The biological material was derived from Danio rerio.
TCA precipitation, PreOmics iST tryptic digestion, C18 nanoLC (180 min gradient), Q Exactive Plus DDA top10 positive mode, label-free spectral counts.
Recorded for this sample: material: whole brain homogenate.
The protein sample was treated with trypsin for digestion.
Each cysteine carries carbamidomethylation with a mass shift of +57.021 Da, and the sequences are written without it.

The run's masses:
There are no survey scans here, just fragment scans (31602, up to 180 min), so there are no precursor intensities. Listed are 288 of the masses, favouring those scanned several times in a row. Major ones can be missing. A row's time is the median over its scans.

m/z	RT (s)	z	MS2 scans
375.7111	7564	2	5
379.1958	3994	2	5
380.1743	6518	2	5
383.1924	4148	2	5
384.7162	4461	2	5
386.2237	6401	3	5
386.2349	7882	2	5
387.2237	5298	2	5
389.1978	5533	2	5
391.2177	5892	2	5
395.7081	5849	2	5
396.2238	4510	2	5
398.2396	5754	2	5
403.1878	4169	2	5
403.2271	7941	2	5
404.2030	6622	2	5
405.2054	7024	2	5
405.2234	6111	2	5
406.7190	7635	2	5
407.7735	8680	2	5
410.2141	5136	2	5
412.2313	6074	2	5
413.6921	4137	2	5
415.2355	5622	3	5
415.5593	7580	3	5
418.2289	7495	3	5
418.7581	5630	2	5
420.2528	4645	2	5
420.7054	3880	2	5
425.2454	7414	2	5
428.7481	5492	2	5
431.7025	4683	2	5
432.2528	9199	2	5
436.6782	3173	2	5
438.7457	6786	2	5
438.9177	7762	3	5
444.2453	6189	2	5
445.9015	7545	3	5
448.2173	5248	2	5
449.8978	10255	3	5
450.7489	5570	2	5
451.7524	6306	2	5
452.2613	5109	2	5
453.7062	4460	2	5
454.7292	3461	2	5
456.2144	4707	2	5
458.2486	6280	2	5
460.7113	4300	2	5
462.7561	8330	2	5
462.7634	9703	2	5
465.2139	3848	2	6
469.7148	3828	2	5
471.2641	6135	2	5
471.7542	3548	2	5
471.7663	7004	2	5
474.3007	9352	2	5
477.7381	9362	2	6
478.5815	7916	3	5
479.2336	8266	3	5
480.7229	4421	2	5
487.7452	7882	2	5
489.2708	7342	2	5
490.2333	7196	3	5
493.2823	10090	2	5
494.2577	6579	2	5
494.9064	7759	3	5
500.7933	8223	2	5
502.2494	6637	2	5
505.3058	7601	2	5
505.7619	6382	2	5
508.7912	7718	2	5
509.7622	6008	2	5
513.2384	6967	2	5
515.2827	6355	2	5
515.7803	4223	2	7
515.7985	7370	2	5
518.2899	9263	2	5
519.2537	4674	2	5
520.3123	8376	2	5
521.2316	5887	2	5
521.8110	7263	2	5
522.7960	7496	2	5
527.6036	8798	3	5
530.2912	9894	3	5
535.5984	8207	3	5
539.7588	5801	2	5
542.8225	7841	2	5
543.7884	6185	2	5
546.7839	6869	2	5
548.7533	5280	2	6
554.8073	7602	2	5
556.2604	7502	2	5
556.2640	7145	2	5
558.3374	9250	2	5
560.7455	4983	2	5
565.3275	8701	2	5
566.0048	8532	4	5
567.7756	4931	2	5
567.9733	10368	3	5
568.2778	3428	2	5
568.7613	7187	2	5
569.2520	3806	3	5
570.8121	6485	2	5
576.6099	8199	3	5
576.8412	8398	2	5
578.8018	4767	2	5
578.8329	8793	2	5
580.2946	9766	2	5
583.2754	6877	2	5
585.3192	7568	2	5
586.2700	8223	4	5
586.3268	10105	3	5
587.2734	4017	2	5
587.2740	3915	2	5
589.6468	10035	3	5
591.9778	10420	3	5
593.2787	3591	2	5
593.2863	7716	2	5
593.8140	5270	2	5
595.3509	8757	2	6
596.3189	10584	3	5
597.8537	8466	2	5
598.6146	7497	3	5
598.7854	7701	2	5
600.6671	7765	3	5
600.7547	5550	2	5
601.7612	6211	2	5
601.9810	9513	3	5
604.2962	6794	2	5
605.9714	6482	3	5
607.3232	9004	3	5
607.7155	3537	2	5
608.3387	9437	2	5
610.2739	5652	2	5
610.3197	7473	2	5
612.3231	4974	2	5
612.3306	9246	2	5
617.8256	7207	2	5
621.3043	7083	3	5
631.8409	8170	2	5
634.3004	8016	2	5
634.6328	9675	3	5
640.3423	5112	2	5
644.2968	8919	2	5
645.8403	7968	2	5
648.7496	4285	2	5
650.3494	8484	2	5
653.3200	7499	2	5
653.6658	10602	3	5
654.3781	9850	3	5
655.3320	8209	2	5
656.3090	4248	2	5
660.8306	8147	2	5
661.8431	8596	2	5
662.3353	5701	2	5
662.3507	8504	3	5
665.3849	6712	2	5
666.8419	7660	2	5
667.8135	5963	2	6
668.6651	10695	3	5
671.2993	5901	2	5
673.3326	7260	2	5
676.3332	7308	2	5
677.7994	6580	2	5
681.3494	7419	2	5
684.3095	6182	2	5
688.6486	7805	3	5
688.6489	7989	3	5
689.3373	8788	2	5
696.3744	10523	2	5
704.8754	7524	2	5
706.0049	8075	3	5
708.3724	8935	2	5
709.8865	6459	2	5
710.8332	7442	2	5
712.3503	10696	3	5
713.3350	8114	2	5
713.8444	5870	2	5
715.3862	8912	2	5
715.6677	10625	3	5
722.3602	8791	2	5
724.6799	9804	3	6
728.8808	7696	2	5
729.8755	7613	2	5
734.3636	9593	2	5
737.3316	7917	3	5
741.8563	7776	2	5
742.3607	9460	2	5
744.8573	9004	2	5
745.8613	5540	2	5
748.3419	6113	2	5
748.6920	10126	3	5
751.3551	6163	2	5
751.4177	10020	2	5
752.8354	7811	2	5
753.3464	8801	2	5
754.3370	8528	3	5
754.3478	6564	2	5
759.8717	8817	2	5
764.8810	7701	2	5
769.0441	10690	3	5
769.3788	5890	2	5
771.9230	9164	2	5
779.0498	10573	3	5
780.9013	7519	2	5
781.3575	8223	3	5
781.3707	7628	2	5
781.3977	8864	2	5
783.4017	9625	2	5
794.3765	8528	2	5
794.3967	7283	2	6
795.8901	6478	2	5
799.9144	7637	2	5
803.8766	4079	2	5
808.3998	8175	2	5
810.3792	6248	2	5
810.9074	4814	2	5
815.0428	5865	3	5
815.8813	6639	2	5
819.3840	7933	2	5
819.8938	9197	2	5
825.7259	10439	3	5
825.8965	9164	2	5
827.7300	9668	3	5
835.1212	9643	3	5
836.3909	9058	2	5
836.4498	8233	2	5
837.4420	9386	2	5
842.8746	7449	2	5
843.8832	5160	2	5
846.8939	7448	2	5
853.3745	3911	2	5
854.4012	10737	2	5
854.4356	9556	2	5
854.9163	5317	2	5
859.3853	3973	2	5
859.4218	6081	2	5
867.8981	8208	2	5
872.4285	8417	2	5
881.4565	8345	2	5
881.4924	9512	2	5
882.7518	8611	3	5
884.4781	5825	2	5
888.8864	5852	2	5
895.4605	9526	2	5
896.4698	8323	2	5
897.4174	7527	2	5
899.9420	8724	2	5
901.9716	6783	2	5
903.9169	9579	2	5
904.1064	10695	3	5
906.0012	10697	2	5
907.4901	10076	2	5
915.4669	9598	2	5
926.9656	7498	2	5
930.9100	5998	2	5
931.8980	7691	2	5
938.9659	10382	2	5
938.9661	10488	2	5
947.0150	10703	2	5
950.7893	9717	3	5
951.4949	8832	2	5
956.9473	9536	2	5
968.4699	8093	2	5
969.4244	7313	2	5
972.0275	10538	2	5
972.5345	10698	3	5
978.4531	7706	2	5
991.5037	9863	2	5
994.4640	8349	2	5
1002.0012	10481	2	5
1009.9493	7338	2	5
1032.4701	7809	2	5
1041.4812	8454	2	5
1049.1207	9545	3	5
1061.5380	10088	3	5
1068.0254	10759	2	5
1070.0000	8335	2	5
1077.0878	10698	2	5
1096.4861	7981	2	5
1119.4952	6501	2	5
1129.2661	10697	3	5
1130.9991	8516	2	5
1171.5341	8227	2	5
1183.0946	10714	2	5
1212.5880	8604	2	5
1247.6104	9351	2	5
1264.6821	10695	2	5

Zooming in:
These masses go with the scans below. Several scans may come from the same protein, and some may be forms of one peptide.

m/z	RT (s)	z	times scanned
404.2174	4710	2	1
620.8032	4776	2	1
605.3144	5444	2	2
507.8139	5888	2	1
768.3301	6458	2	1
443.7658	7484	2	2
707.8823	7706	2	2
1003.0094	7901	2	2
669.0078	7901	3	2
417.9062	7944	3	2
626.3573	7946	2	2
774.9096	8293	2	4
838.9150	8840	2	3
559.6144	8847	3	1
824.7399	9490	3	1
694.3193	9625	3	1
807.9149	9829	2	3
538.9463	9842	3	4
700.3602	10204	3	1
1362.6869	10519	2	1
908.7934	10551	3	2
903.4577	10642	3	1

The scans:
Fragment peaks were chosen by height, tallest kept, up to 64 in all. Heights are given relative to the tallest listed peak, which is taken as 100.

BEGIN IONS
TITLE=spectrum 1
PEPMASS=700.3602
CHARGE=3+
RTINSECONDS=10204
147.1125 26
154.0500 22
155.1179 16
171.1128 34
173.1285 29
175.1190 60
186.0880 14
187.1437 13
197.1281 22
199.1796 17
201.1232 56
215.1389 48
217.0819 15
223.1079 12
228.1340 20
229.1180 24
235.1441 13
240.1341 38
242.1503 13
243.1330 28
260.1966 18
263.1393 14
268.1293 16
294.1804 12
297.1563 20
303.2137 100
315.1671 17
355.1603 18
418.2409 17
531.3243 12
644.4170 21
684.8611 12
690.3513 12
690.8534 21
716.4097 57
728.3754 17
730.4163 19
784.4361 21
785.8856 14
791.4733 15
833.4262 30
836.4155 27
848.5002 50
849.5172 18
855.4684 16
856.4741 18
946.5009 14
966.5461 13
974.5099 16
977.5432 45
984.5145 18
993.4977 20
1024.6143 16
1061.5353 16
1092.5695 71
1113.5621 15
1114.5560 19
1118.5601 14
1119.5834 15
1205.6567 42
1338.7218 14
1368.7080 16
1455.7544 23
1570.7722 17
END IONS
Peak assignments: 175.1190 (y1); 303.2137 (y2); 418.2409 (y3); 531.3243 (y4); 791.4733 (y6); 848.5002 (y7); 977.5432 (y8); 1092.5695 (y9); 1205.6567 (y10); 1368.7080 (y11); 684.8611 (y11^2+); 1455.7544 (y12); 728.3754 (y12^2+); 1570.7722 (y13); 785.8856 (y13^2+); 836.4155 (y14^2+); 993.4977 (y18^2+); 171.1128 (b2); 228.1340 (b3); 315.1671 (b4); 297.1563 (b4-H2O); 173.1285 (SL-CO internal); 187.1437 (LT-CO internal); 197.1281 (LT-H2O internal); 201.1232 (SL internal); 215.1389 (LT internal); 217.0819 (TD internal); 229.1180 (LD internal)
Matches:
- LGGSLTDSYLDEGFLLDKR	99%
From: T-complex protein 1 subunit beta (cct2, Q6PBW6)

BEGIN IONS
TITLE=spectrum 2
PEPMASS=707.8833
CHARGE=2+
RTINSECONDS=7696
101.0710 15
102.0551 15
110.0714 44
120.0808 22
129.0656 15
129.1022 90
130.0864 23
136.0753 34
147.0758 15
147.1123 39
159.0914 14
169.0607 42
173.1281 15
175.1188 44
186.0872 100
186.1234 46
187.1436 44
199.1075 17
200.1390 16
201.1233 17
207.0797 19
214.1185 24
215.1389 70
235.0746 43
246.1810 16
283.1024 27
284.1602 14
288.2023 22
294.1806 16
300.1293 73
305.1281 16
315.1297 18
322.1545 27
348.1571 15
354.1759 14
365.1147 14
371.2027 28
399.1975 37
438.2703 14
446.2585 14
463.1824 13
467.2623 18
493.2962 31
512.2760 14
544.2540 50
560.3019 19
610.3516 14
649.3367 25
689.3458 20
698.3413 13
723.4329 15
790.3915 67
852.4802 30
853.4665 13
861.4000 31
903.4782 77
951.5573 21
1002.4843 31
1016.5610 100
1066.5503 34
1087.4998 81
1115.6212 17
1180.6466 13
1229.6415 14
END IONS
Peak assignments: 147.1123 (y1); 246.1810 (y2); 446.2585 (y4); 560.3019 (y5); 689.3458 (y6); 790.3915 (y7); 903.4782 (y8); 1016.5610 (y9); 1115.6212 (y10); 186.0872 (b2); 300.1293 (b3); 399.1975 (b4); 512.2760 (b5); 129.1022 (y1-H2O); 130.0864 (y1-NH3); 169.0607 (b2-NH3); 283.1024 (b3-NH3); 371.2027 (a4); 315.1297 (ENA internal); 101.0710 (imm. Q); 102.0551 (imm. E)
Matches:
- GQNVLLTENAEVK	99%
From: non-specific serine/threonine protein kinase (tnikb, A0A8M2BA19)

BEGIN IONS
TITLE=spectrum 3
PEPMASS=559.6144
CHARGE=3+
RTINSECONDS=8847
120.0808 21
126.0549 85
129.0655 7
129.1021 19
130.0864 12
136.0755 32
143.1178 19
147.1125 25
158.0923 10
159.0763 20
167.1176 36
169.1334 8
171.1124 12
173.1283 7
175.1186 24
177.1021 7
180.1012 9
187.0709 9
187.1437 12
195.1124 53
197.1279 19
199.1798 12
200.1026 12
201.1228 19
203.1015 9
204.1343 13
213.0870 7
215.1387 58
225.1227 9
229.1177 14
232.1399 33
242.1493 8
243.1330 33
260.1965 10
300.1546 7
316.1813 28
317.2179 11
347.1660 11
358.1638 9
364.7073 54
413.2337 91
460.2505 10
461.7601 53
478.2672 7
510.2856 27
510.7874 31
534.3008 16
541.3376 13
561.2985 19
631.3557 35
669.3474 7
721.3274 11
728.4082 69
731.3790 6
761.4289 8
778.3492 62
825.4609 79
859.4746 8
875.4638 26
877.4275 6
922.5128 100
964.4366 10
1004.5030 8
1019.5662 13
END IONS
Peak assignments: 175.1186 (y1); 232.1399 (y2); 347.1660 (y3); 460.2505 (y4); 561.2985 (y5); 721.3274 (y6); 778.3492 (y7); 243.1330 (b2); 413.2337 (b4); 158.0923 (y1-NH3); 225.1227 (b2-H2O); 215.1387 (a2)
Matches:
- EILGTAQSVGCTIDGR	99%
From: Large ribosomal subunit protein uL11 (rpl12, Q7ZUG1)

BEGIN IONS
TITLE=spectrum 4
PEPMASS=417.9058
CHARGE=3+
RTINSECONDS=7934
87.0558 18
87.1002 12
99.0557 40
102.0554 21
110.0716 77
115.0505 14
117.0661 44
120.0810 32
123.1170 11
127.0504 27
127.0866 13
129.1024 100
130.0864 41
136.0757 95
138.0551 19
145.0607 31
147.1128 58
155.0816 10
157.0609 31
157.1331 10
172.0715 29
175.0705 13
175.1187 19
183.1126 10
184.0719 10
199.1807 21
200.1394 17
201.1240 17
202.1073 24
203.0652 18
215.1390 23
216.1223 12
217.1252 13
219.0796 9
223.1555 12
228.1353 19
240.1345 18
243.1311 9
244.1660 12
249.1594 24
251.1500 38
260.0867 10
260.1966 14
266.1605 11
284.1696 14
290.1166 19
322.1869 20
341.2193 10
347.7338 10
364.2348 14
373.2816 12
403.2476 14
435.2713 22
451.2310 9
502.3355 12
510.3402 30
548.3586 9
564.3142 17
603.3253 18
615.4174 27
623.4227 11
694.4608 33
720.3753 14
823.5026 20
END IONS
Peak assignments: 147.1128 (y1); 260.1966 (y2); 373.2816 (y3); 510.3402 (y4); 623.4227 (y5); 694.4608 (y6); 347.7338 (y6^2+); 823.5026 (y7); 145.0607 (b2); 129.1024 (y1-H2O); 130.0864 (y1-NH3); 403.2476 (y7-H2O^2+); 127.0504 (b2-H2O); 184.0719 (b3-H2O); 117.0661 (a2); 322.1869 (AIH internal); 364.2348 (IHL internal); 435.2713 (AIHL internal); 451.2310 (EAIH internal); 87.0558 (imm. N); 102.0554 (imm. E); 110.0716 (imm. H)
Matches:
- GSGNLEAIHLIK	99%
From: T-complex protein 1 subunit beta (cct2, Q6PBW6)

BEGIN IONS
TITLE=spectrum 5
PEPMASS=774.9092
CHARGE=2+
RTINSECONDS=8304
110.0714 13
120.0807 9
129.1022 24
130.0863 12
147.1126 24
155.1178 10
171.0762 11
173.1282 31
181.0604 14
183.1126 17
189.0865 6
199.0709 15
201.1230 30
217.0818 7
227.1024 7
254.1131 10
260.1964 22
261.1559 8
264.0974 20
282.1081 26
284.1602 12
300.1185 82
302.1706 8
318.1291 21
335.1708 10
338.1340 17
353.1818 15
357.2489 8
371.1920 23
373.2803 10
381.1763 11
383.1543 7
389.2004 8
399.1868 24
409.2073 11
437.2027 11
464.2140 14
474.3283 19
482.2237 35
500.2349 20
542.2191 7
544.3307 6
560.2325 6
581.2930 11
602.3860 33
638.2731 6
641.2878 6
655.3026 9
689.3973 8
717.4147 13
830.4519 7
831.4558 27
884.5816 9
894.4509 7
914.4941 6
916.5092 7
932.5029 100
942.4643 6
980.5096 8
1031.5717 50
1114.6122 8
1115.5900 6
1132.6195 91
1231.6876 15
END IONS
Peak assignments: 147.1126 (y1); 260.1964 (y2); 373.2803 (y3); 474.3283 (y4); 602.3860 (y6); 717.4147 (y7); 831.4558 (y8); 932.5029 (y9); 1031.5717 (y10); 1132.6195 (y11); 1231.6876 (y12); 217.0818 (b2); 318.1291 (b3); 129.1022 (y1-H2O); 130.0863 (y1-NH3); 914.4941 (y9-H2O); 1114.6122 (y11-H2O); 1115.5900 (y11-NH3); 199.0709 (b2-H2O); 300.1185 (b3-H2O); 399.1868 (b4-H2O); 500.2349 (b5-H2O); 189.0865 (a2); 173.1282 (TV-CO internal); 183.1126 (TV-H2O internal); 201.1230 (TV internal); 284.1602 (TVT-H2O internal); 302.1706 (TVT internal); 389.2004 (STVT internal)
Matches:
- ESTVTVTNDGATILK	99%
From: T-complex protein 1 subunit beta (cct2, Q6PBW6)

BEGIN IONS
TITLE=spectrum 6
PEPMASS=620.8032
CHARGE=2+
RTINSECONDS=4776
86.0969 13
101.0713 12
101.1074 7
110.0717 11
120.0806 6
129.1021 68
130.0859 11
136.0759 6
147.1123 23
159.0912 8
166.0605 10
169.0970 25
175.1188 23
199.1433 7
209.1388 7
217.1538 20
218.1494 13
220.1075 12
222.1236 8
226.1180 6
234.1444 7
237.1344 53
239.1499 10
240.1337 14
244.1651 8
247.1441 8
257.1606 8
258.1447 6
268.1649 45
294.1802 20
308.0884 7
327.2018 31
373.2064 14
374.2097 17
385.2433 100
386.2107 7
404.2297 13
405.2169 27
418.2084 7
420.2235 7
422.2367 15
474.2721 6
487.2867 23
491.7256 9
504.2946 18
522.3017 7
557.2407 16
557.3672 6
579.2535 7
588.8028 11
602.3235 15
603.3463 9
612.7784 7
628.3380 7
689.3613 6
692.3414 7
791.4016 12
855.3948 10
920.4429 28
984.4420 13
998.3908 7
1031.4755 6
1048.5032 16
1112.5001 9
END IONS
Peak assignments: 175.1188 (y1); 579.2535 (y4); 692.3414 (y5); 855.3948 (y6); 984.4420 (y7); 1112.5001 (y8); 257.1606 (b2); 791.4016 (b6); 628.3380 (y5-CH4SO); 920.4429 (y7-CH4SO); 1048.5032 (y8-CH4SO); 239.1499 (b2-H2O); 240.1337 (b2-NH3); 101.1074 (a1); 588.8028 (precursor-CH4SO^2+); 86.0969 (imm. L/I); 101.0713 (imm. Q); 136.0759 (imm. Y)
Matches:
- KQEYLEM(+15.99)QR	90%
From: Hepatocyte growth factor-regulated tyrosine kinase substrate (hgs, A0A8M2BBJ6)

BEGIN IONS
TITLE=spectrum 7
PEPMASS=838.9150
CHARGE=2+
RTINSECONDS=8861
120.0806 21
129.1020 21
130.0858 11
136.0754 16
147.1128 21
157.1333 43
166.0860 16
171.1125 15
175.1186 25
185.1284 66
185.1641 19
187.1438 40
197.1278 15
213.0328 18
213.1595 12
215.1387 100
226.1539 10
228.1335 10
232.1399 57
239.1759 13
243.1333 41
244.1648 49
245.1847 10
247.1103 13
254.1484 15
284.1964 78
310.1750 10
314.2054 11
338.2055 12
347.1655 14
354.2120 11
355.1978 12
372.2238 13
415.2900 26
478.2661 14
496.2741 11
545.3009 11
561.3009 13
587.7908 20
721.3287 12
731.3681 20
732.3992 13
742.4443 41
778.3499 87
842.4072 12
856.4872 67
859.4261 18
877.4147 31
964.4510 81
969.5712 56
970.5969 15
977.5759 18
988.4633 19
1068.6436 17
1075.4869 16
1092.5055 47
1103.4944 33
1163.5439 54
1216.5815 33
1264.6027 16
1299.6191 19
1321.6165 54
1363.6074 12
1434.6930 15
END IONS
The same neutral mass as scan 3, in a different charge state and at about the same time. Shared peaks include scan 3's b2, y1, y2, y3, y5, y6 and y7.
Peak assignments: 175.1186 (y1); 232.1399 (y2); 347.1655 (y3); 561.3009 (y5); 721.3287 (y6); 778.3499 (y7); 877.4147 (y8); 964.4510 (y9); 1092.5055 (y10); 1163.5439 (y11); 1264.6027 (y12); 1321.6165 (y13); 1434.6930 (y14); 243.1333 (b2); 1075.4869 (y10-NH3); 338.2055 (b3-H2O); 496.2741 (b5-H2O); 215.1387 (a2); 171.1125 (LG internal); 284.1964 (ILG internal)
Matches:
- EILGTAQSVGCTIDGR	99%
From: Large ribosomal subunit protein uL11 (rpl12, Q7ZUG1)

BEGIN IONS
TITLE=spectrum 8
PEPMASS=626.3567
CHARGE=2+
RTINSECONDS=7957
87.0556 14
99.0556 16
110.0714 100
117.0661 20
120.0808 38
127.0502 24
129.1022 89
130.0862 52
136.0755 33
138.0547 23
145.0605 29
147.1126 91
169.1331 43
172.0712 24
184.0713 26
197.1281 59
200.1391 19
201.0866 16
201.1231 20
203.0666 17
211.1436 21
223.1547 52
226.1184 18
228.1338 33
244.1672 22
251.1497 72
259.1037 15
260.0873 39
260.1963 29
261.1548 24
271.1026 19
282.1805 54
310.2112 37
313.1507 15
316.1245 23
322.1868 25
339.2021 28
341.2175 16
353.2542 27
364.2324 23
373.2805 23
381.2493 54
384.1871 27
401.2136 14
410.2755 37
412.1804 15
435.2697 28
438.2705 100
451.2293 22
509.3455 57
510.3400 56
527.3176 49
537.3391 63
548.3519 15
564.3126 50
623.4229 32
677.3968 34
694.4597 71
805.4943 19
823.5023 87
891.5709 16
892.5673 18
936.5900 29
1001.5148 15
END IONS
The same neutral mass as scan 4, at another charge and at about the same time. Shared peaks include that scan's b2, y1, y2, y3, y4, y5, y6 and y7.
Peak assignments: 147.1126 (y1); 260.1963 (y2); 373.2805 (y3); 510.3400 (y4); 623.4229 (y5); 694.4597 (y6); 823.5023 (y7); 936.5900 (y8); 145.0605 (b2); 316.1245 (b4); 129.1022 (y1-H2O); 130.0862 (y1-NH3); 805.4943 (y7-H2O); 127.0502 (b2-H2O); 184.0713 (b3-H2O); 412.1804 (b5-NH3); 117.0661 (a2); 259.1037 (SGN internal); 322.1868 (AIH internal); 364.2324 (IHL internal); 435.2697 (AIHL internal); 451.2293 (EAIH internal); 87.0556 (imm. N); 110.0714 (imm. H)
Matches:
- GSGNLEAIHLIK	99%
From: T-complex protein 1 subunit beta (cct2, Q6PBW6)

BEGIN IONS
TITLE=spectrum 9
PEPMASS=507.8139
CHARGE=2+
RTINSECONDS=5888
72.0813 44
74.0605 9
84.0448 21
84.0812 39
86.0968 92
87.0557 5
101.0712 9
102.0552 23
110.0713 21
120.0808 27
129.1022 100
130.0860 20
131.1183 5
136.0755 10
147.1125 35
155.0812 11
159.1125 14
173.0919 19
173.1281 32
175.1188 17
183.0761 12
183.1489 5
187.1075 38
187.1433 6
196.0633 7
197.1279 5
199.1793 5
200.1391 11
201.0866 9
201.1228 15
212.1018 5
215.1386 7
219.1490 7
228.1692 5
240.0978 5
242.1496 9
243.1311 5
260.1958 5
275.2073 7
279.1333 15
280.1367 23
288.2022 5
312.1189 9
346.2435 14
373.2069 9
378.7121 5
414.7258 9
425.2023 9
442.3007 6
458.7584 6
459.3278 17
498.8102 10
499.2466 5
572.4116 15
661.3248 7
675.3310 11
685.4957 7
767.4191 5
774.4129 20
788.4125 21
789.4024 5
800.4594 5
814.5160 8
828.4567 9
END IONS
Peak assignments: 147.1125 (y1); 275.2073 (y2); 346.2435 (y3); 459.3278 (y4); 572.4116 (y5); 685.4957 (y6); 201.0866 (b2); 129.1022 (y1-H2O); 130.0860 (y1-NH3); 442.3007 (y4-NH3); 183.0761 (b2-H2O); 312.1189 (b3-H2O); 425.2023 (b4-H2O); 102.0552 (a1); 173.0919 (a2); 498.8102 (precursor-H2O^2+); 84.0448 (imm. E-H2O); 84.0812 (imm. K-NH3); 86.0968 (imm. L/I)
Matches:
- EAELLIAKK	99%
From: T-complex protein 1 subunit beta (cct2, Q6PBW6)

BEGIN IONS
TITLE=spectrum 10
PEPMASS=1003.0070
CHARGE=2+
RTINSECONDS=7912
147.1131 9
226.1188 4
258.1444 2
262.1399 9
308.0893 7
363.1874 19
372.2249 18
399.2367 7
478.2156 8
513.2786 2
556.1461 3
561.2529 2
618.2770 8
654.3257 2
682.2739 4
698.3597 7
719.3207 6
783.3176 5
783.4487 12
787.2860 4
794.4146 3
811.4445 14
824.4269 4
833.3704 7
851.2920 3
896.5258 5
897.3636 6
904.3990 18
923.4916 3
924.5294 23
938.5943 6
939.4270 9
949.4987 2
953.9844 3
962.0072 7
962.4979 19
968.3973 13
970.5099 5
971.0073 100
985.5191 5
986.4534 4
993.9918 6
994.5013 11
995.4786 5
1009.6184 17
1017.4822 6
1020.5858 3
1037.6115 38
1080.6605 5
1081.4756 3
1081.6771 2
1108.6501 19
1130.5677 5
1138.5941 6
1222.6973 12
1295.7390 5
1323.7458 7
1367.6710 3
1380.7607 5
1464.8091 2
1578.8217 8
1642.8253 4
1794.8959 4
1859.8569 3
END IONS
Peak assignments: 147.1131 (y1); 262.1399 (y2); 363.1874 (y3); 478.2156 (y4); 682.2739 (y6); 783.3176 (y7); 897.3636 (y8); 968.3973 (y9); 1081.4756 (y10); 654.3257 (y12^2+); 399.2367 (b3); 513.2786 (b4); 698.3597 (b6); 811.4445 (b7); 924.5294 (b8); 1037.6115 (b9); 1108.6501 (b10); 1222.6973 (b11); 1323.7458 (b12); 1380.7607 (b13); 1642.8253 (b15); 561.2529 (y5-CH4SO); 618.2770 (y6-CH4SO); 719.3207 (y7-CH4SO); 833.3704 (y8-CH4SO); 904.3990 (y9-CH4SO); 1017.4822 (y10-CH4SO); 1130.5677 (y11-CH4SO); 794.4146 (b7-NH3); 1020.5858 (b9-NH3); 1578.8217 (b15-CH4SO); 1794.8959 (b17-CH4SO); 783.4487 (a7); 1009.6184 (a9); 1080.6605 (a10); 1295.7390 (a12); 971.0073 (precursor-CH4SO^2+); 993.9918 (precursor-H2O^2+); 994.5013 (precursor-NH3^2+)
Matches:
- RIENANILIANTGM(+15.99)DTDK	99%
From: T-complex protein 1 subunit beta (cct2, Q6PBW6)

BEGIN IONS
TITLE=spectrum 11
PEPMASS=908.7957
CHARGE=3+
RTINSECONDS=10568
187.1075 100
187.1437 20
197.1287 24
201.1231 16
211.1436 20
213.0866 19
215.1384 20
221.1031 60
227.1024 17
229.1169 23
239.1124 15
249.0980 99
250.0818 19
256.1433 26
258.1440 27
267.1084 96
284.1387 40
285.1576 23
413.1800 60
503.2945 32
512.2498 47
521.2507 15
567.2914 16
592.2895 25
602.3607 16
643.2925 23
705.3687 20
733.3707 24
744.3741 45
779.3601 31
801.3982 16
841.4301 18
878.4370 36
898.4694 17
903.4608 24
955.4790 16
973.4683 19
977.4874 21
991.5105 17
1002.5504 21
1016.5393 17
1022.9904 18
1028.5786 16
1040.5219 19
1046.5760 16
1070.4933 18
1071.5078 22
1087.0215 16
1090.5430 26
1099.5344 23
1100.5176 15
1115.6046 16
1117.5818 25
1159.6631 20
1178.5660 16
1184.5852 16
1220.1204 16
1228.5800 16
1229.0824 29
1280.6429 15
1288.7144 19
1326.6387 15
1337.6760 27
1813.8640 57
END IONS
Peak assignments: 503.2945 (y4); 602.3607 (y5); 1002.5504 (y9); 1117.5818 (y10); 1280.6429 (y11); 1337.6760 (y12); 592.2895 (b5); 903.4608 (b8); 1016.5393 (b9); 1184.5852 (b11-H2O)
Matches:
- ALM(+15.99)M(+15.99)LPTIIADNAGYDSAELVSQLR	90%
From: T-complex protein 1 subunit beta (cct2, Q6PBW6)

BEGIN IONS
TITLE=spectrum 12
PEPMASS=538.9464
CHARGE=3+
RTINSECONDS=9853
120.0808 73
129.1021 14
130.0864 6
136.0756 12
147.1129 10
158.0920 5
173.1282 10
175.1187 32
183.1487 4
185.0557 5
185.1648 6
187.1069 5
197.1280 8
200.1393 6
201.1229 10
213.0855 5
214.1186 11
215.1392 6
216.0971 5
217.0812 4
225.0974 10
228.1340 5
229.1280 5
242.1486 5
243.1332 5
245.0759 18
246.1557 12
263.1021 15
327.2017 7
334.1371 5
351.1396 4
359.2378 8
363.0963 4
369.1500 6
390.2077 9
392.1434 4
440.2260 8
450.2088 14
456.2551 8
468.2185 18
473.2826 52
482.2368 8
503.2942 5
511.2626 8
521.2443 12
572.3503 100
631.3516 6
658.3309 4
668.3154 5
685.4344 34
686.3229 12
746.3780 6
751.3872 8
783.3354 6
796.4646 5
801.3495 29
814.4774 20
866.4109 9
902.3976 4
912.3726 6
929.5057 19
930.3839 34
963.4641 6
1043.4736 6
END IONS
Peak assignments: 175.1187 (y1); 246.1557 (y2); 359.2378 (y3); 473.2826 (y4); 572.3503 (y5); 685.4344 (y6); 814.4774 (y7); 929.5057 (y8); 225.0974 (b2); 369.1500 (b4); 468.2185 (b5); 686.3229 (b7); 801.3495 (b8); 930.3839 (b9); 1043.4736 (b10); 158.0920 (y1-NH3); 229.1280 (y2-NH3); 456.2551 (y4-NH3); 796.4646 (y7-H2O); 351.1396 (b4-H2O); 450.2088 (b5-H2O); 521.2443 (b6-H2O); 668.3154 (b7-H2O); 783.3354 (b8-H2O); 912.3726 (b9-H2O); 440.2260 (a5); 658.3309 (a7); 902.3976 (a9); 187.1069 (SV internal); 200.1393 (NI-CO internal); 214.1186 (VN internal); 215.1392 (EI-CO internal); 217.0812 (DE-CO internal); 228.1340 (NI internal); 243.1332 (EI internal); 245.0759 (DE internal); 263.1021 (FD internal); 327.2017 (IVN internal); 334.1371 (AFD internal); 392.1434 (FDE internal); 120.0808 (imm. F)
Matches:
- HSGSVAFDEIVNIAR	99%
From: Large ribosomal subunit protein uL11 (rpl12, Q7ZUG1)

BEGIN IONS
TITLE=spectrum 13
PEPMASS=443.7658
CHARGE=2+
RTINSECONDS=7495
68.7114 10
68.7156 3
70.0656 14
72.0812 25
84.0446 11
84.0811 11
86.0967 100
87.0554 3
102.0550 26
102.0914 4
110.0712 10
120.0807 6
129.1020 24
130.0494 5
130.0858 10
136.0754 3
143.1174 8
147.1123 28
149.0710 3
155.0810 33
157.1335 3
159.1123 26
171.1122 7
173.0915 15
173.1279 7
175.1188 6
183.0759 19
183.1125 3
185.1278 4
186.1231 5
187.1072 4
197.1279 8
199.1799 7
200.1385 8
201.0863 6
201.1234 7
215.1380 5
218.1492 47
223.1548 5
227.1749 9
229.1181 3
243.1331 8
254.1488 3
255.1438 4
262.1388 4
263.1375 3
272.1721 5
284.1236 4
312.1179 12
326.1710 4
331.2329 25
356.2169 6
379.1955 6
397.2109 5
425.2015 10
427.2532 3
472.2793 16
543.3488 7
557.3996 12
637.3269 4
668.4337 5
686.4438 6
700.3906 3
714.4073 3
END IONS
Compared with scan 9, the neutral mass is about 128.10 Da lighter. Recurring here: that scan's b2 and y1. Shifted by that mass: scan 9's y3 to 218.1492 (y2 here), y4 to 331.2329 (y3 here), y6 to 557.3996 (y5 here).
Peak assignments: 147.1123 (y1); 218.1492 (y2); 331.2329 (y3); 557.3996 (y5); 686.4438 (y6); 201.0863 (b2); 129.1020 (y1-H2O); 130.0858 (y1-NH3); 200.1385 (y2-H2O); 201.1234 (y2-NH3); 668.4337 (y6-H2O); 183.0759 (b2-H2O); 312.1179 (b3-H2O); 425.2015 (b4-H2O); 102.0550 (a1); 173.0915 (a2); 157.1335 (IA-CO internal); 185.1278 (IA internal); 199.1799 (LL-CO internal); 215.1380 (EL-CO internal); 227.1749 (LL internal); 243.1331 (EL internal); 356.2169 (ELL internal); 427.2532 (AELL internal); 84.0446 (imm. E-H2O); 84.0811 (imm. K-NH3); 86.0967 (imm. L/I)
Matches:
- EAELLIAK	99%
From: T-complex protein 1 subunit beta (cct2, Q6PBW6)

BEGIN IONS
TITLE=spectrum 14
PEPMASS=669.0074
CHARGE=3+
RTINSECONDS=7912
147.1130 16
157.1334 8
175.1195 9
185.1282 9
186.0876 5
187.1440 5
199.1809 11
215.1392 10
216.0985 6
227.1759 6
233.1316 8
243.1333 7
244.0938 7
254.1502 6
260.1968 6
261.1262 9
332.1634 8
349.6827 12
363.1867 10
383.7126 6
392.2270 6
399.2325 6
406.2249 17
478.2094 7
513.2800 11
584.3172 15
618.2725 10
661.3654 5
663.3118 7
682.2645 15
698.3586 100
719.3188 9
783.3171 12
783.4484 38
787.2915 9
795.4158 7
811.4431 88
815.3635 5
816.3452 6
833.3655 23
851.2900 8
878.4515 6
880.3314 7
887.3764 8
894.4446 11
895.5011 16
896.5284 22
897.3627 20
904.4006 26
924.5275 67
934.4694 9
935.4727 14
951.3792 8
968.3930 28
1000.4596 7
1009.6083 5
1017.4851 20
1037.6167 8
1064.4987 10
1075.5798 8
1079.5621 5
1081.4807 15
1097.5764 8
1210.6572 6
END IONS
Same neutral mass as scan 10, at another charge and at about the same time. Recurring here: that scan's y1, y3, y4, y6, y7, y8, y9 and y10.
Peak assignments: 147.1130 (y1); 363.1867 (y3); 478.2094 (y4); 682.2645 (y6); 783.3171 (y7); 897.3627 (y8); 968.3930 (y9); 1081.4807 (y10); 399.2325 (b3); 513.2800 (b4); 584.3172 (b5); 698.3586 (b6); 349.6827 (b6^2+); 811.4431 (b7); 406.2249 (b7^2+); 924.5275 (b8); 1037.6167 (b9); 618.2725 (y6-CH4SO); 719.3188 (y7-CH4SO); 833.3655 (y8-CH4SO); 880.3314 (y8-NH3); 904.4006 (y9-CH4SO); 951.3792 (y9-NH3); 1017.4851 (y10-CH4SO); 783.4484 (a7); 896.5284 (a8); 157.1334 (IA-CO internal); 185.1282 (IA internal); 186.0876 (NA internal); 199.1809 (IL-CO internal); 215.1392 (IE-CO internal); 216.0985 (NT internal); 227.1759 (IL internal); 243.1333 (IE internal); 244.0938 (EN internal)
Matches:
- RIENANILIANTGM(+15.99)DTDK	99%
From: T-complex protein 1 subunit beta (cct2, Q6PBW6)

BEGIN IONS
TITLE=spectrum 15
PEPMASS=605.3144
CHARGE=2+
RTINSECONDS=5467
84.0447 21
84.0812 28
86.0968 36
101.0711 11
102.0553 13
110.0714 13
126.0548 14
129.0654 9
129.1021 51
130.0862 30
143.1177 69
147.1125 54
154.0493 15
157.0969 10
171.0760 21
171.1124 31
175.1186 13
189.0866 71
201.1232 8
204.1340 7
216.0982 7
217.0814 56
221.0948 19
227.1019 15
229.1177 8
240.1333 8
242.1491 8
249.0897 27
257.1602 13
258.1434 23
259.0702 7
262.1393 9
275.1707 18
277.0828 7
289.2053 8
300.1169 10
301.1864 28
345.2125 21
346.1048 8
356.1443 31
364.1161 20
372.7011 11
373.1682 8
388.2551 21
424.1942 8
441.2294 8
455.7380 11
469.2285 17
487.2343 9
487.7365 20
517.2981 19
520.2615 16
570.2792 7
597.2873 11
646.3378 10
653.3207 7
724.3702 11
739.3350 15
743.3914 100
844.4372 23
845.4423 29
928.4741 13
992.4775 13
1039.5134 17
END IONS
Peak assignments: 147.1125 (y1); 204.1340 (y2); 301.1864 (y3); 724.3702 (y7); 1039.5134 (y10); 520.2615 (y10^2+); 171.1124 (b2); 258.1434 (b3); 373.1682 (b4); 129.1021 (y1-H2O); 130.0862 (y1-NH3); 240.1333 (b3-H2O); 653.3207 (b7-H2O); 143.1177 (a2); 424.1942 (ANHT internal); 84.0812 (imm. K-NH3); 86.0968 (imm. L/I); 110.0714 (imm. H)
Matches:
- AVSDLANHTPGK	99%
From: T-complex protein 1 subunit beta (cct2, Q6PBW6)
Looks chimeric with: SEM(+15.99)TPEELQK/2 at m/z 604.28, with 217.0814 (b2); 275.1707 (y2); 364.1161 (b3); 388.2551 (y3); 517.2981 (y4); 646.3378 (y5); 743.3914 (y6); 844.4372 (y7)

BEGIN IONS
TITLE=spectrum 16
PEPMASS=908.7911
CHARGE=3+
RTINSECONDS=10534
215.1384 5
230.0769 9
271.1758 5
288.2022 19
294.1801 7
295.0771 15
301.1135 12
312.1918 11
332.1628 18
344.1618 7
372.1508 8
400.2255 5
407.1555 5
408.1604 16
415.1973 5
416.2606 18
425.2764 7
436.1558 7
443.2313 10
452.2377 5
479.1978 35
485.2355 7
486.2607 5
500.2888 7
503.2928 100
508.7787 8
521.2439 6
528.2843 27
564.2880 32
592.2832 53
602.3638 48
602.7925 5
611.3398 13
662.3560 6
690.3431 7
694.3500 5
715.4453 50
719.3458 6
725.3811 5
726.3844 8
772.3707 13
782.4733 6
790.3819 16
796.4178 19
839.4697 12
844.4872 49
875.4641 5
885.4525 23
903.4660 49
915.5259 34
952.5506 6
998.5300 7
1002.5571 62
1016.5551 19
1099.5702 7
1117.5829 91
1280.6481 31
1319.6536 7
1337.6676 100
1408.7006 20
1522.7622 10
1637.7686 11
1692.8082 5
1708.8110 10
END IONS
The same precursor as scan 11. The peaks in common include scan 11's b8, b9, y4, y5, y9, y10, y11 and y12.
Peak assignments: 288.2022 (y2); 416.2606 (y3); 503.2928 (y4); 602.3638 (y5); 715.4453 (y6); 844.4872 (y7); 915.5259 (y8); 1002.5571 (y9); 1117.5829 (y10); 1280.6481 (y11); 1337.6676 (y12); 1408.7006 (y13); 1637.7686 (y15); 1708.8110 (y16); 332.1628 (b3); 479.1978 (b4); 592.2832 (b5); 790.3819 (b7); 903.4660 (b8); 1016.5551 (b9); 271.1758 (y2-NH3); 1099.5702 (y10-H2O); 1319.6536 (y12-H2O); 415.1973 (b4-CH4SO); 528.2843 (b5-CH4SO); 726.3844 (b7-CH4SO); 772.3707 (b7-H2O); 839.4697 (b8-CH4SO); 885.4525 (b8-H2O); 952.5506 (b9-CH4SO); 564.2880 (a5); 215.1384 (TI internal); 230.0769 (DN internal); 294.1801 (LPT-H2O internal); 295.0771 (M(+15.99)M(+15.99) internal); 301.1135 (ADN internal); 312.1918 (LPT internal); 372.1508 (ADNA internal); 407.1555 (AGYD internal); 408.1604 (LM(+15.99)M(+15.99) internal); 425.2764 (LPTI internal); 521.2439 (LM(+15.99)M(+15.99)L internal); 611.3398 (PTIIAD internal)
Matches:
- ALM(+15.99)M(+15.99)LPTIIADNAGYDSAELVSQLR	99%
From: T-complex protein 1 subunit beta (cct2, Q6PBW6)

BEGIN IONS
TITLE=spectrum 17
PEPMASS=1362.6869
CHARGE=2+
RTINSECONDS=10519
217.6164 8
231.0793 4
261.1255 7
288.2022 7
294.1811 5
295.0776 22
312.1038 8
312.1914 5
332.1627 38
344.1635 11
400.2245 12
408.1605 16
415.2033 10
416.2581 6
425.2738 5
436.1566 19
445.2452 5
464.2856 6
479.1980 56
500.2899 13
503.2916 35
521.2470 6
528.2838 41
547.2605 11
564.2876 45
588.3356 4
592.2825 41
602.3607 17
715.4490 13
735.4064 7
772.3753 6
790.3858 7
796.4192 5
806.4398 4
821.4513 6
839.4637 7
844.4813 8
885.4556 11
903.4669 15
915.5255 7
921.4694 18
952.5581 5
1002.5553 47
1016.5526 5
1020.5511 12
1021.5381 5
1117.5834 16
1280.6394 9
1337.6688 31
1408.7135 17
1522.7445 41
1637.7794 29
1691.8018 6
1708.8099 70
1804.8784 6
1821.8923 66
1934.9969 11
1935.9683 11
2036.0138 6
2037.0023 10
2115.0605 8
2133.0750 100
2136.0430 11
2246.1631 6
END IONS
Same neutral mass as scan 11, in a different charge state. Shared peaks include scan 11's b8, b9, y4, y5, y9, y10, y11 and y12.
Peak assignments: 288.2022 (y2); 416.2581 (y3); 503.2916 (y4); 602.3607 (y5); 715.4490 (y6); 844.4813 (y7); 915.5255 (y8); 1002.5553 (y9); 1117.5834 (y10); 1280.6394 (y11); 1337.6688 (y12); 1408.7135 (y13); 1522.7445 (y14); 1637.7794 (y15); 1708.8099 (y16); 1821.8923 (y17); 2036.0138 (y19); 2133.0750 (y20); 2246.1631 (y21); 332.1627 (b3); 479.1980 (b4); 592.2825 (b5); 790.3858 (b7); 903.4669 (b8); 1016.5526 (b9); 1804.8784 (y17-NH3); 2115.0605 (y20-H2O); 415.2033 (b4-CH4SO); 528.2838 (b5-CH4SO); 772.3753 (b7-H2O); 839.4637 (b8-CH4SO); 885.4556 (b8-H2O); 952.5581 (b9-CH4SO); 564.2876 (a5); 261.1255 (LM(+15.99) internal); 294.1811 (LPT-H2O internal); 295.0776 (M(+15.99)M(+15.99) internal); 312.1914 (LPT internal); 408.1605 (LM(+15.99)M(+15.99) internal); 425.2738 (LPTI internal); 521.2470 (LM(+15.99)M(+15.99)L internal); 2037.0023 (y19 iso1)
Matches:
- ALM(+15.99)M(+15.99)LPTIIADNAGYDSAELVSQLR	99%
From: T-complex protein 1 subunit beta (cct2, Q6PBW6)

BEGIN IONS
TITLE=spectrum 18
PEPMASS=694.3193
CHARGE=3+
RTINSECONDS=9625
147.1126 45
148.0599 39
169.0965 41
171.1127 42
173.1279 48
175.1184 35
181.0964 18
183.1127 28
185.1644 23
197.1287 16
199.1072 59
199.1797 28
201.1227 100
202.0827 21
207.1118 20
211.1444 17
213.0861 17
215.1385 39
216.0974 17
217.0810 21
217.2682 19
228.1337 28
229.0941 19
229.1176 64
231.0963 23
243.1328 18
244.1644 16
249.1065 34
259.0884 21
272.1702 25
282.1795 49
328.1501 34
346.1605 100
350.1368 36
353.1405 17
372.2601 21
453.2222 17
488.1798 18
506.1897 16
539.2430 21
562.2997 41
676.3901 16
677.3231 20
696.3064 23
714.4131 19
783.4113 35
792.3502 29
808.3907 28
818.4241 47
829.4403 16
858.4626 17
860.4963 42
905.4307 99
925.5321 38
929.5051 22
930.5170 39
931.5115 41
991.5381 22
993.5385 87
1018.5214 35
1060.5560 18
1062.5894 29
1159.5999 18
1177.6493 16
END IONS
Peak assignments: 148.0599 (y1); 249.1065 (y2); 346.1605 (y3); 506.1897 (y4); 211.1444 (b2); 562.2997 (b5); 905.4307 (b8); 453.2222 (b8^2+); 1018.5214 (b9); 231.0963 (y2-H2O); 328.1501 (y3-H2O); 488.1798 (y4-H2O); 216.0974 (SGA internal); 228.1337 (GAV internal); 677.3231 (PHDVID internal)
Matches:
- LPHDVIDDINSGAVECPTE	90%
From: Large ribosomal subunit protein uL11 (rpl12, Q7ZUG1)

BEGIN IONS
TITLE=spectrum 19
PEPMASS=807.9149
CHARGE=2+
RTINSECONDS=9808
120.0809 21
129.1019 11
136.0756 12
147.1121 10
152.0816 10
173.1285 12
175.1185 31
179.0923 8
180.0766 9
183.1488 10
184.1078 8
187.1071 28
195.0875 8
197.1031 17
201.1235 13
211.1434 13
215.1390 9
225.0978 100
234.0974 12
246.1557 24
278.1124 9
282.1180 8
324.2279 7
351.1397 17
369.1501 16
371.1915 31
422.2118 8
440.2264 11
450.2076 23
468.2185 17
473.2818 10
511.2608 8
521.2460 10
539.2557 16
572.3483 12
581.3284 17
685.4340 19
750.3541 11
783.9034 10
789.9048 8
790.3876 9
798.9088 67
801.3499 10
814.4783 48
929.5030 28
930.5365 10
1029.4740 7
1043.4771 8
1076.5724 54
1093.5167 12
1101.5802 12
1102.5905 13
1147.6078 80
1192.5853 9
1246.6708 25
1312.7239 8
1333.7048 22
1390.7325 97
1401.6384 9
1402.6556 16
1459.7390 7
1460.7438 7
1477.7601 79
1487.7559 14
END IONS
The same neutral mass as scan 12, at another charge. Recurring here: that scan's b10, y1, y2, y4, y5, y6, y7 and y8.
Peak assignments: 175.1185 (y1); 246.1557 (y2); 473.2818 (y4); 572.3483 (y5); 685.4340 (y6); 814.4783 (y7); 929.5030 (y8); 1076.5724 (y9); 1147.6078 (y10); 1246.6708 (y11); 1333.7048 (y12); 1390.7325 (y13); 1477.7601 (y14); 225.0978 (b2); 282.1180 (b3); 369.1501 (b4); 468.2185 (b5); 539.2557 (b6); 801.3499 (b8); 1043.4771 (b10); 1459.7390 (y14-H2O); 1460.7438 (y14-NH3); 351.1397 (b4-H2O); 450.2076 (b5-H2O); 521.2460 (b6-H2O); 197.1031 (a2); 440.2264 (a5); 511.2608 (a6); 798.9088 (precursor-H2O^2+); 187.1071 (SV internal); 120.0809 (imm. F)
Matches:
- HSGSVAFDEIVNIAR	99%
From: Large ribosomal subunit protein uL11 (rpl12, Q7ZUG1)

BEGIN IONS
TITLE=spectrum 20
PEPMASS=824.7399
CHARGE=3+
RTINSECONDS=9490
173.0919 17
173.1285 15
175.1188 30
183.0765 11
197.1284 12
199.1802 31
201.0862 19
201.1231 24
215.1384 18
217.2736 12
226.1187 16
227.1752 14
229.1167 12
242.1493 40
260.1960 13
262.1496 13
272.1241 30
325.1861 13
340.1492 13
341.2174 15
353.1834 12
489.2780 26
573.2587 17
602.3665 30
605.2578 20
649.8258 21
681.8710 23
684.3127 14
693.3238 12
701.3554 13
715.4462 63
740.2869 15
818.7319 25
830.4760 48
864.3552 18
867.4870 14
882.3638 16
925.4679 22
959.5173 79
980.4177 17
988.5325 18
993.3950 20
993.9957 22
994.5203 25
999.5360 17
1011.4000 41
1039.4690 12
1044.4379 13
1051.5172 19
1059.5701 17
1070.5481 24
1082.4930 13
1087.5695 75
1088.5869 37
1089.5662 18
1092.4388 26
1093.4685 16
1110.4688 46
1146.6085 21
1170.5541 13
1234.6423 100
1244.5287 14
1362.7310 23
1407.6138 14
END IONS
Peak assignments: 175.1188 (y1); 262.1496 (y2); 489.2780 (y4); 602.3665 (y5); 715.4462 (y6); 830.4760 (y7); 959.5173 (y8); 1087.5695 (y9); 1234.6423 (y10); 1362.7310 (y11); 681.8710 (y11^2+); 925.4679 (y16^2+); 993.9957 (y17^2+); 1051.5172 (y18^2+); 201.0862 (b2); 272.1241 (b3); 882.3638 (b9); 1011.4000 (b10); 1110.4688 (b11); 693.3238 (b13^2+); 1070.5481 (y9-NH3); 183.0765 (b2-H2O); 353.1834 (b4-H2O); 864.3552 (b9-H2O); 993.3950 (b10-H2O); 684.3127 (b13-H2O^2+); 173.0919 (a2); 818.7319 (precursor-H2O^3+); 173.1285 (IS-CO internal); 199.1802 (LL-CO internal); 201.1231 (IS internal); 227.1752 (LL internal); 229.1167 (EV internal); 242.1493 (AAV internal); 341.2174 (LLN internal)
Matches:
- EAAVDHGSDEVKFQEDLLNISR	99%
From: T-complex protein 1 subunit beta (cct2, Q6PBW6)

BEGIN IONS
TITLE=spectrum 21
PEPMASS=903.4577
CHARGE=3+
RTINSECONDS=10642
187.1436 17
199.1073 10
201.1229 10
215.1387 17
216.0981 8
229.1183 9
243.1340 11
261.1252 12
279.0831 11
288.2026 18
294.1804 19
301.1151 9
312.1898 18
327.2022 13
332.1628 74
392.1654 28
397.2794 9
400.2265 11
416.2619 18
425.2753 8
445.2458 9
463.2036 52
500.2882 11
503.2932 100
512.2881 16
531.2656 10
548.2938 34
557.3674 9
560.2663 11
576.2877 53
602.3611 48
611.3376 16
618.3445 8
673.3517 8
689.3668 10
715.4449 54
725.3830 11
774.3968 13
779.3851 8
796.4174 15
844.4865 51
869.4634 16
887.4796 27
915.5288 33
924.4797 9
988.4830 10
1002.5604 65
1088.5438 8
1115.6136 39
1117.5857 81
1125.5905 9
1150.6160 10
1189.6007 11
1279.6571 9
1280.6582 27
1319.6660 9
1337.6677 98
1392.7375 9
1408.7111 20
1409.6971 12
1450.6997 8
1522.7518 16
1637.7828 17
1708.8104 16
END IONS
Relative to scan 16, this peptide measures about 16.00 Da lighter. Recurring here: scan 16's y8, y9, y10, y11, y12, y13, y15 and y16. Shifted by that mass: that scan's b4 to 463.2036, b5 to 576.2877, b7 to 774.3968, b8 to 887.4796.
Peak assignments: 288.2026 (y2); 416.2619 (y3); 503.2932 (y4); 602.3611 (y5); 715.4449 (y6); 844.4865 (y7); 915.5288 (y8); 1002.5604 (y9); 1117.5857 (y10); 1280.6582 (y11); 1337.6677 (y12); 1408.7111 (y13); 1522.7518 (y14); 1637.7828 (y15); 1708.8104 (y16); 332.1628 (b3); 463.2036 (b4); 576.2877 (b5); 673.3517 (b6); 774.3968 (b7); 887.4796 (b8); 1319.6660 (y12-H2O); 512.2881 (b5-CH4SO); 869.4634 (b8-H2O); 548.2938 (a5); 187.1436 (TI-CO internal); 199.1073 (PT internal); 215.1387 (TI internal); 216.0981 (SQ internal); 243.1340 (EL internal); 261.1252 (LM(+15.99) internal); 279.0831 (M(+15.99)M internal); 294.1804 (LPT-H2O internal); 301.1151 (ADN internal); 312.1898 (LPT internal); 392.1654 (LM(+15.99)M internal); 425.2753 (LPTI internal); 611.3376 (PTIIAD internal)
Matches:
- ALM(+15.99)MLPTIIADNAGYDSAELVSQLR	95%
From: T-complex protein 1 subunit beta (cct2, Q6PBW6)

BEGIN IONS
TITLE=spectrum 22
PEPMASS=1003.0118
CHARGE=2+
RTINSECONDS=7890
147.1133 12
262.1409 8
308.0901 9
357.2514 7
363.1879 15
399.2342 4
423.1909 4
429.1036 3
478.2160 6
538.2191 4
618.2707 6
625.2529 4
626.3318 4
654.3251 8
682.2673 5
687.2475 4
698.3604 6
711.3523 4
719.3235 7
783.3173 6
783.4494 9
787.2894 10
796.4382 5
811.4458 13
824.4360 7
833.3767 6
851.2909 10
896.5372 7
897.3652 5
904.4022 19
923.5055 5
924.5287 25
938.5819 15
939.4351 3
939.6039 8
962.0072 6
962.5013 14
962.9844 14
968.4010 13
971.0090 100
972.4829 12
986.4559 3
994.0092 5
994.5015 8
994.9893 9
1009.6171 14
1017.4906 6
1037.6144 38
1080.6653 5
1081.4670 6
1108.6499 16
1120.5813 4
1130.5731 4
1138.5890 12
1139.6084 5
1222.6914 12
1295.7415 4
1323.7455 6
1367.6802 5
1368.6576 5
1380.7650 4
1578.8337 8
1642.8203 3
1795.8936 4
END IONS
Same neutral mass as scan 14, at another charge and at about the same time. Shared peaks include that scan's b9, y1, y3, y4, y6, y7, y8 and y9.
Peak assignments: 147.1133 (y1); 262.1409 (y2); 363.1879 (y3); 478.2160 (y4); 625.2529 (y5); 682.2673 (y6); 783.3173 (y7); 897.3652 (y8); 968.4010 (y9); 654.3251 (y12^2+); 711.3523 (y13^2+); 399.2342 (b3); 698.3604 (b6); 811.4458 (b7); 924.5287 (b8); 1037.6144 (b9); 1108.6499 (b10); 1222.6914 (b11); 1323.7455 (b12); 1380.7650 (b13); 1642.8203 (b15); 618.2707 (y6-CH4SO); 719.3235 (y7-CH4SO); 904.4022 (y9-CH4SO); 1017.4906 (y10-CH4SO); 1130.5731 (y11-CH4SO); 1578.8337 (b15-CH4SO); 783.4494 (a7); 896.5372 (a8); 1009.6171 (a9); 1295.7415 (a12); 971.0090 (precursor-CH4SO^2+); 994.0092 (precursor-H2O^2+); 994.5015 (precursor-NH3^2+)
Matches:
- RIENANILIANTGM(+15.99)DTDK	90%
From: T-complex protein 1 subunit beta (cct2, Q6PBW6)

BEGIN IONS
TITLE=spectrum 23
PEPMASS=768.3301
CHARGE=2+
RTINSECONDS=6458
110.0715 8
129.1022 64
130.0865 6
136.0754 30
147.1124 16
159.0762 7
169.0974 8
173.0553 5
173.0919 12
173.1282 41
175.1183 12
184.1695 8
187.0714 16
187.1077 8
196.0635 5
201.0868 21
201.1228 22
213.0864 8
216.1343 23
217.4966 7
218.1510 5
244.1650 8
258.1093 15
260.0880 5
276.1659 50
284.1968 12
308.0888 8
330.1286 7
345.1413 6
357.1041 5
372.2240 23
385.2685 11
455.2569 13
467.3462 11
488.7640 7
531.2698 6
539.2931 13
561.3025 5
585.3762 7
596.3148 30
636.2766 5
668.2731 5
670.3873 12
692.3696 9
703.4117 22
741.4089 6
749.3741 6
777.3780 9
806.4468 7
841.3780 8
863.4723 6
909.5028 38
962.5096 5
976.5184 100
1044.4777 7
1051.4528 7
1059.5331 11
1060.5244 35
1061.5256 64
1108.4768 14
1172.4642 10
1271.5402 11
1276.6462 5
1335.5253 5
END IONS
Peak assignments: 147.1124 (y1); 218.1510 (y2); 841.3780 (y7); 1172.4642 (y11); 1335.5253 (y12); 668.2731 (y12^2+); 201.1228 (b2); 129.1022 (y1-H2O); 130.0865 (y1-NH3); 561.3025 (y5-CH4SO); 777.3780 (y7-CH4SO); 1051.4528 (y10-CH4SO); 1108.4768 (y11-CH4SO); 1271.5402 (y12-CH4SO); 173.1282 (a2); 136.0754 (imm. Y)
Matches:
- TVYGGGCSEM(+15.99)LM(+15.99)AK	90%
From: T-complex protein 1 subunit beta (cct2, Q6PBW6)

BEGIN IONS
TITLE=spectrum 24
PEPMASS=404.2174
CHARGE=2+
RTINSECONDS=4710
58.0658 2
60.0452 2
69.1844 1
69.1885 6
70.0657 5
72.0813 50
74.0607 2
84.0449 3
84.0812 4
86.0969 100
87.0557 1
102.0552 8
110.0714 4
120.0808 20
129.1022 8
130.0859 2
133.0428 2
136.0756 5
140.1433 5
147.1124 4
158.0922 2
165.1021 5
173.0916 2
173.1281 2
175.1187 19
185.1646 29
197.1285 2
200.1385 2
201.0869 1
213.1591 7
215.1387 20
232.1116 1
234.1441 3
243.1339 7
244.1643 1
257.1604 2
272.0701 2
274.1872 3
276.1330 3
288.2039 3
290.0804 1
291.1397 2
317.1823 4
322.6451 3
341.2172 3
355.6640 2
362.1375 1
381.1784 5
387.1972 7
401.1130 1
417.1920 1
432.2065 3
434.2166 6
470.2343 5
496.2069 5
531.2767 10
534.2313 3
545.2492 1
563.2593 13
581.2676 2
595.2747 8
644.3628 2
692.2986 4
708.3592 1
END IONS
Peak assignments: 147.1124 (y1); 234.1441 (y2); 381.1784 (y3); 496.2069 (y4); 595.2747 (y5); 708.3592 (y6); 213.1591 (b2); 129.1022 (y1-H2O); 130.0859 (y1-NH3); 317.1823 (y3-CH4SO); 432.2065 (y4-CH4SO); 531.2767 (y5-CH4SO); 644.3628 (y6-CH4SO); 185.1646 (a2); 362.1375 (VDM(+15.99) internal); 60.0452 (imm. S); 72.0813 (imm. V); 84.0812 (imm. K-NH3); 86.0969 (imm. L/I)
Matches:
- VLVDM(+15.99)SK	99%
From: T-complex protein 1 subunit beta (cct2, Q6PBW6)

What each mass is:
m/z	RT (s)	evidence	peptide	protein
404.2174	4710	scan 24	VLVDM(+15.99)SK	cct2
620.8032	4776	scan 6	KQEYLEM(+15.99)QR	hgs
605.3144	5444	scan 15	AVSDLANHTPGK	cct2
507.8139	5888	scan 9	EAELLIAKK	cct2
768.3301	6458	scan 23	TVYGGGCSEM(+15.99)LM(+15.99)AK	cct2
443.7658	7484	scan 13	EAELLIAK	cct2
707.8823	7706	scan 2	GQNVLLTENAEVK	tnikb
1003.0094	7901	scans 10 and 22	RIENANILIANTGM(+15.99)DTDK	cct2
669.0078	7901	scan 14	RIENANILIANTGM(+15.99)DTDK	cct2
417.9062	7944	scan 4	GSGNLEAIHLIK	cct2
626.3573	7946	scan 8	GSGNLEAIHLIK	cct2
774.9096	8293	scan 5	ESTVTVTNDGATILK	cct2
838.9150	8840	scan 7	EILGTAQSVGCTIDGR	rpl12
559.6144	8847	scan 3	EILGTAQSVGCTIDGR	rpl12
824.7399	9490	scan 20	EAAVDHGSDEVKFQEDLLNISR	cct2
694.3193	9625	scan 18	LPHDVIDDINSGAVECPTE	rpl12
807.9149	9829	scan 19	HSGSVAFDEIVNIAR	rpl12
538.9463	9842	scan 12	HSGSVAFDEIVNIAR	rpl12
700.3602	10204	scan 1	LGGSLTDSYLDEGFLLDKR	cct2
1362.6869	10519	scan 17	ALM(+15.99)M(+15.99)LPTIIADNAGYDSAELVSQLR	cct2
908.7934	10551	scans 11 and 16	ALM(+15.99)M(+15.99)LPTIIADNAGYDSAELVSQLR	cct2
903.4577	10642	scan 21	ALM(+15.99)MLPTIIADNAGYDSAELVSQLR	cct2

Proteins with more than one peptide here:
- Scans 1, 4, 5, 8, 9, 10, 11, 13, 14, 15, 16, 17, 20, 21, 22, 23 and 24: 11 peptides of T-complex protein 1 subunit beta (cct2, Q6PBW6). These scans cover residues 58-72, 83-89, 112-120, 143-164, 192-203, 205-223, 231-248, 406-431 and 442-466 of its 535 residues.
- Scans 3, 7, 12, 18 and 19: 3 peptides of Large ribosomal subunit protein uL11 (rpl12, Q7ZUG1). These scans cover residues 100-114 and 131-165 of its 165 residues.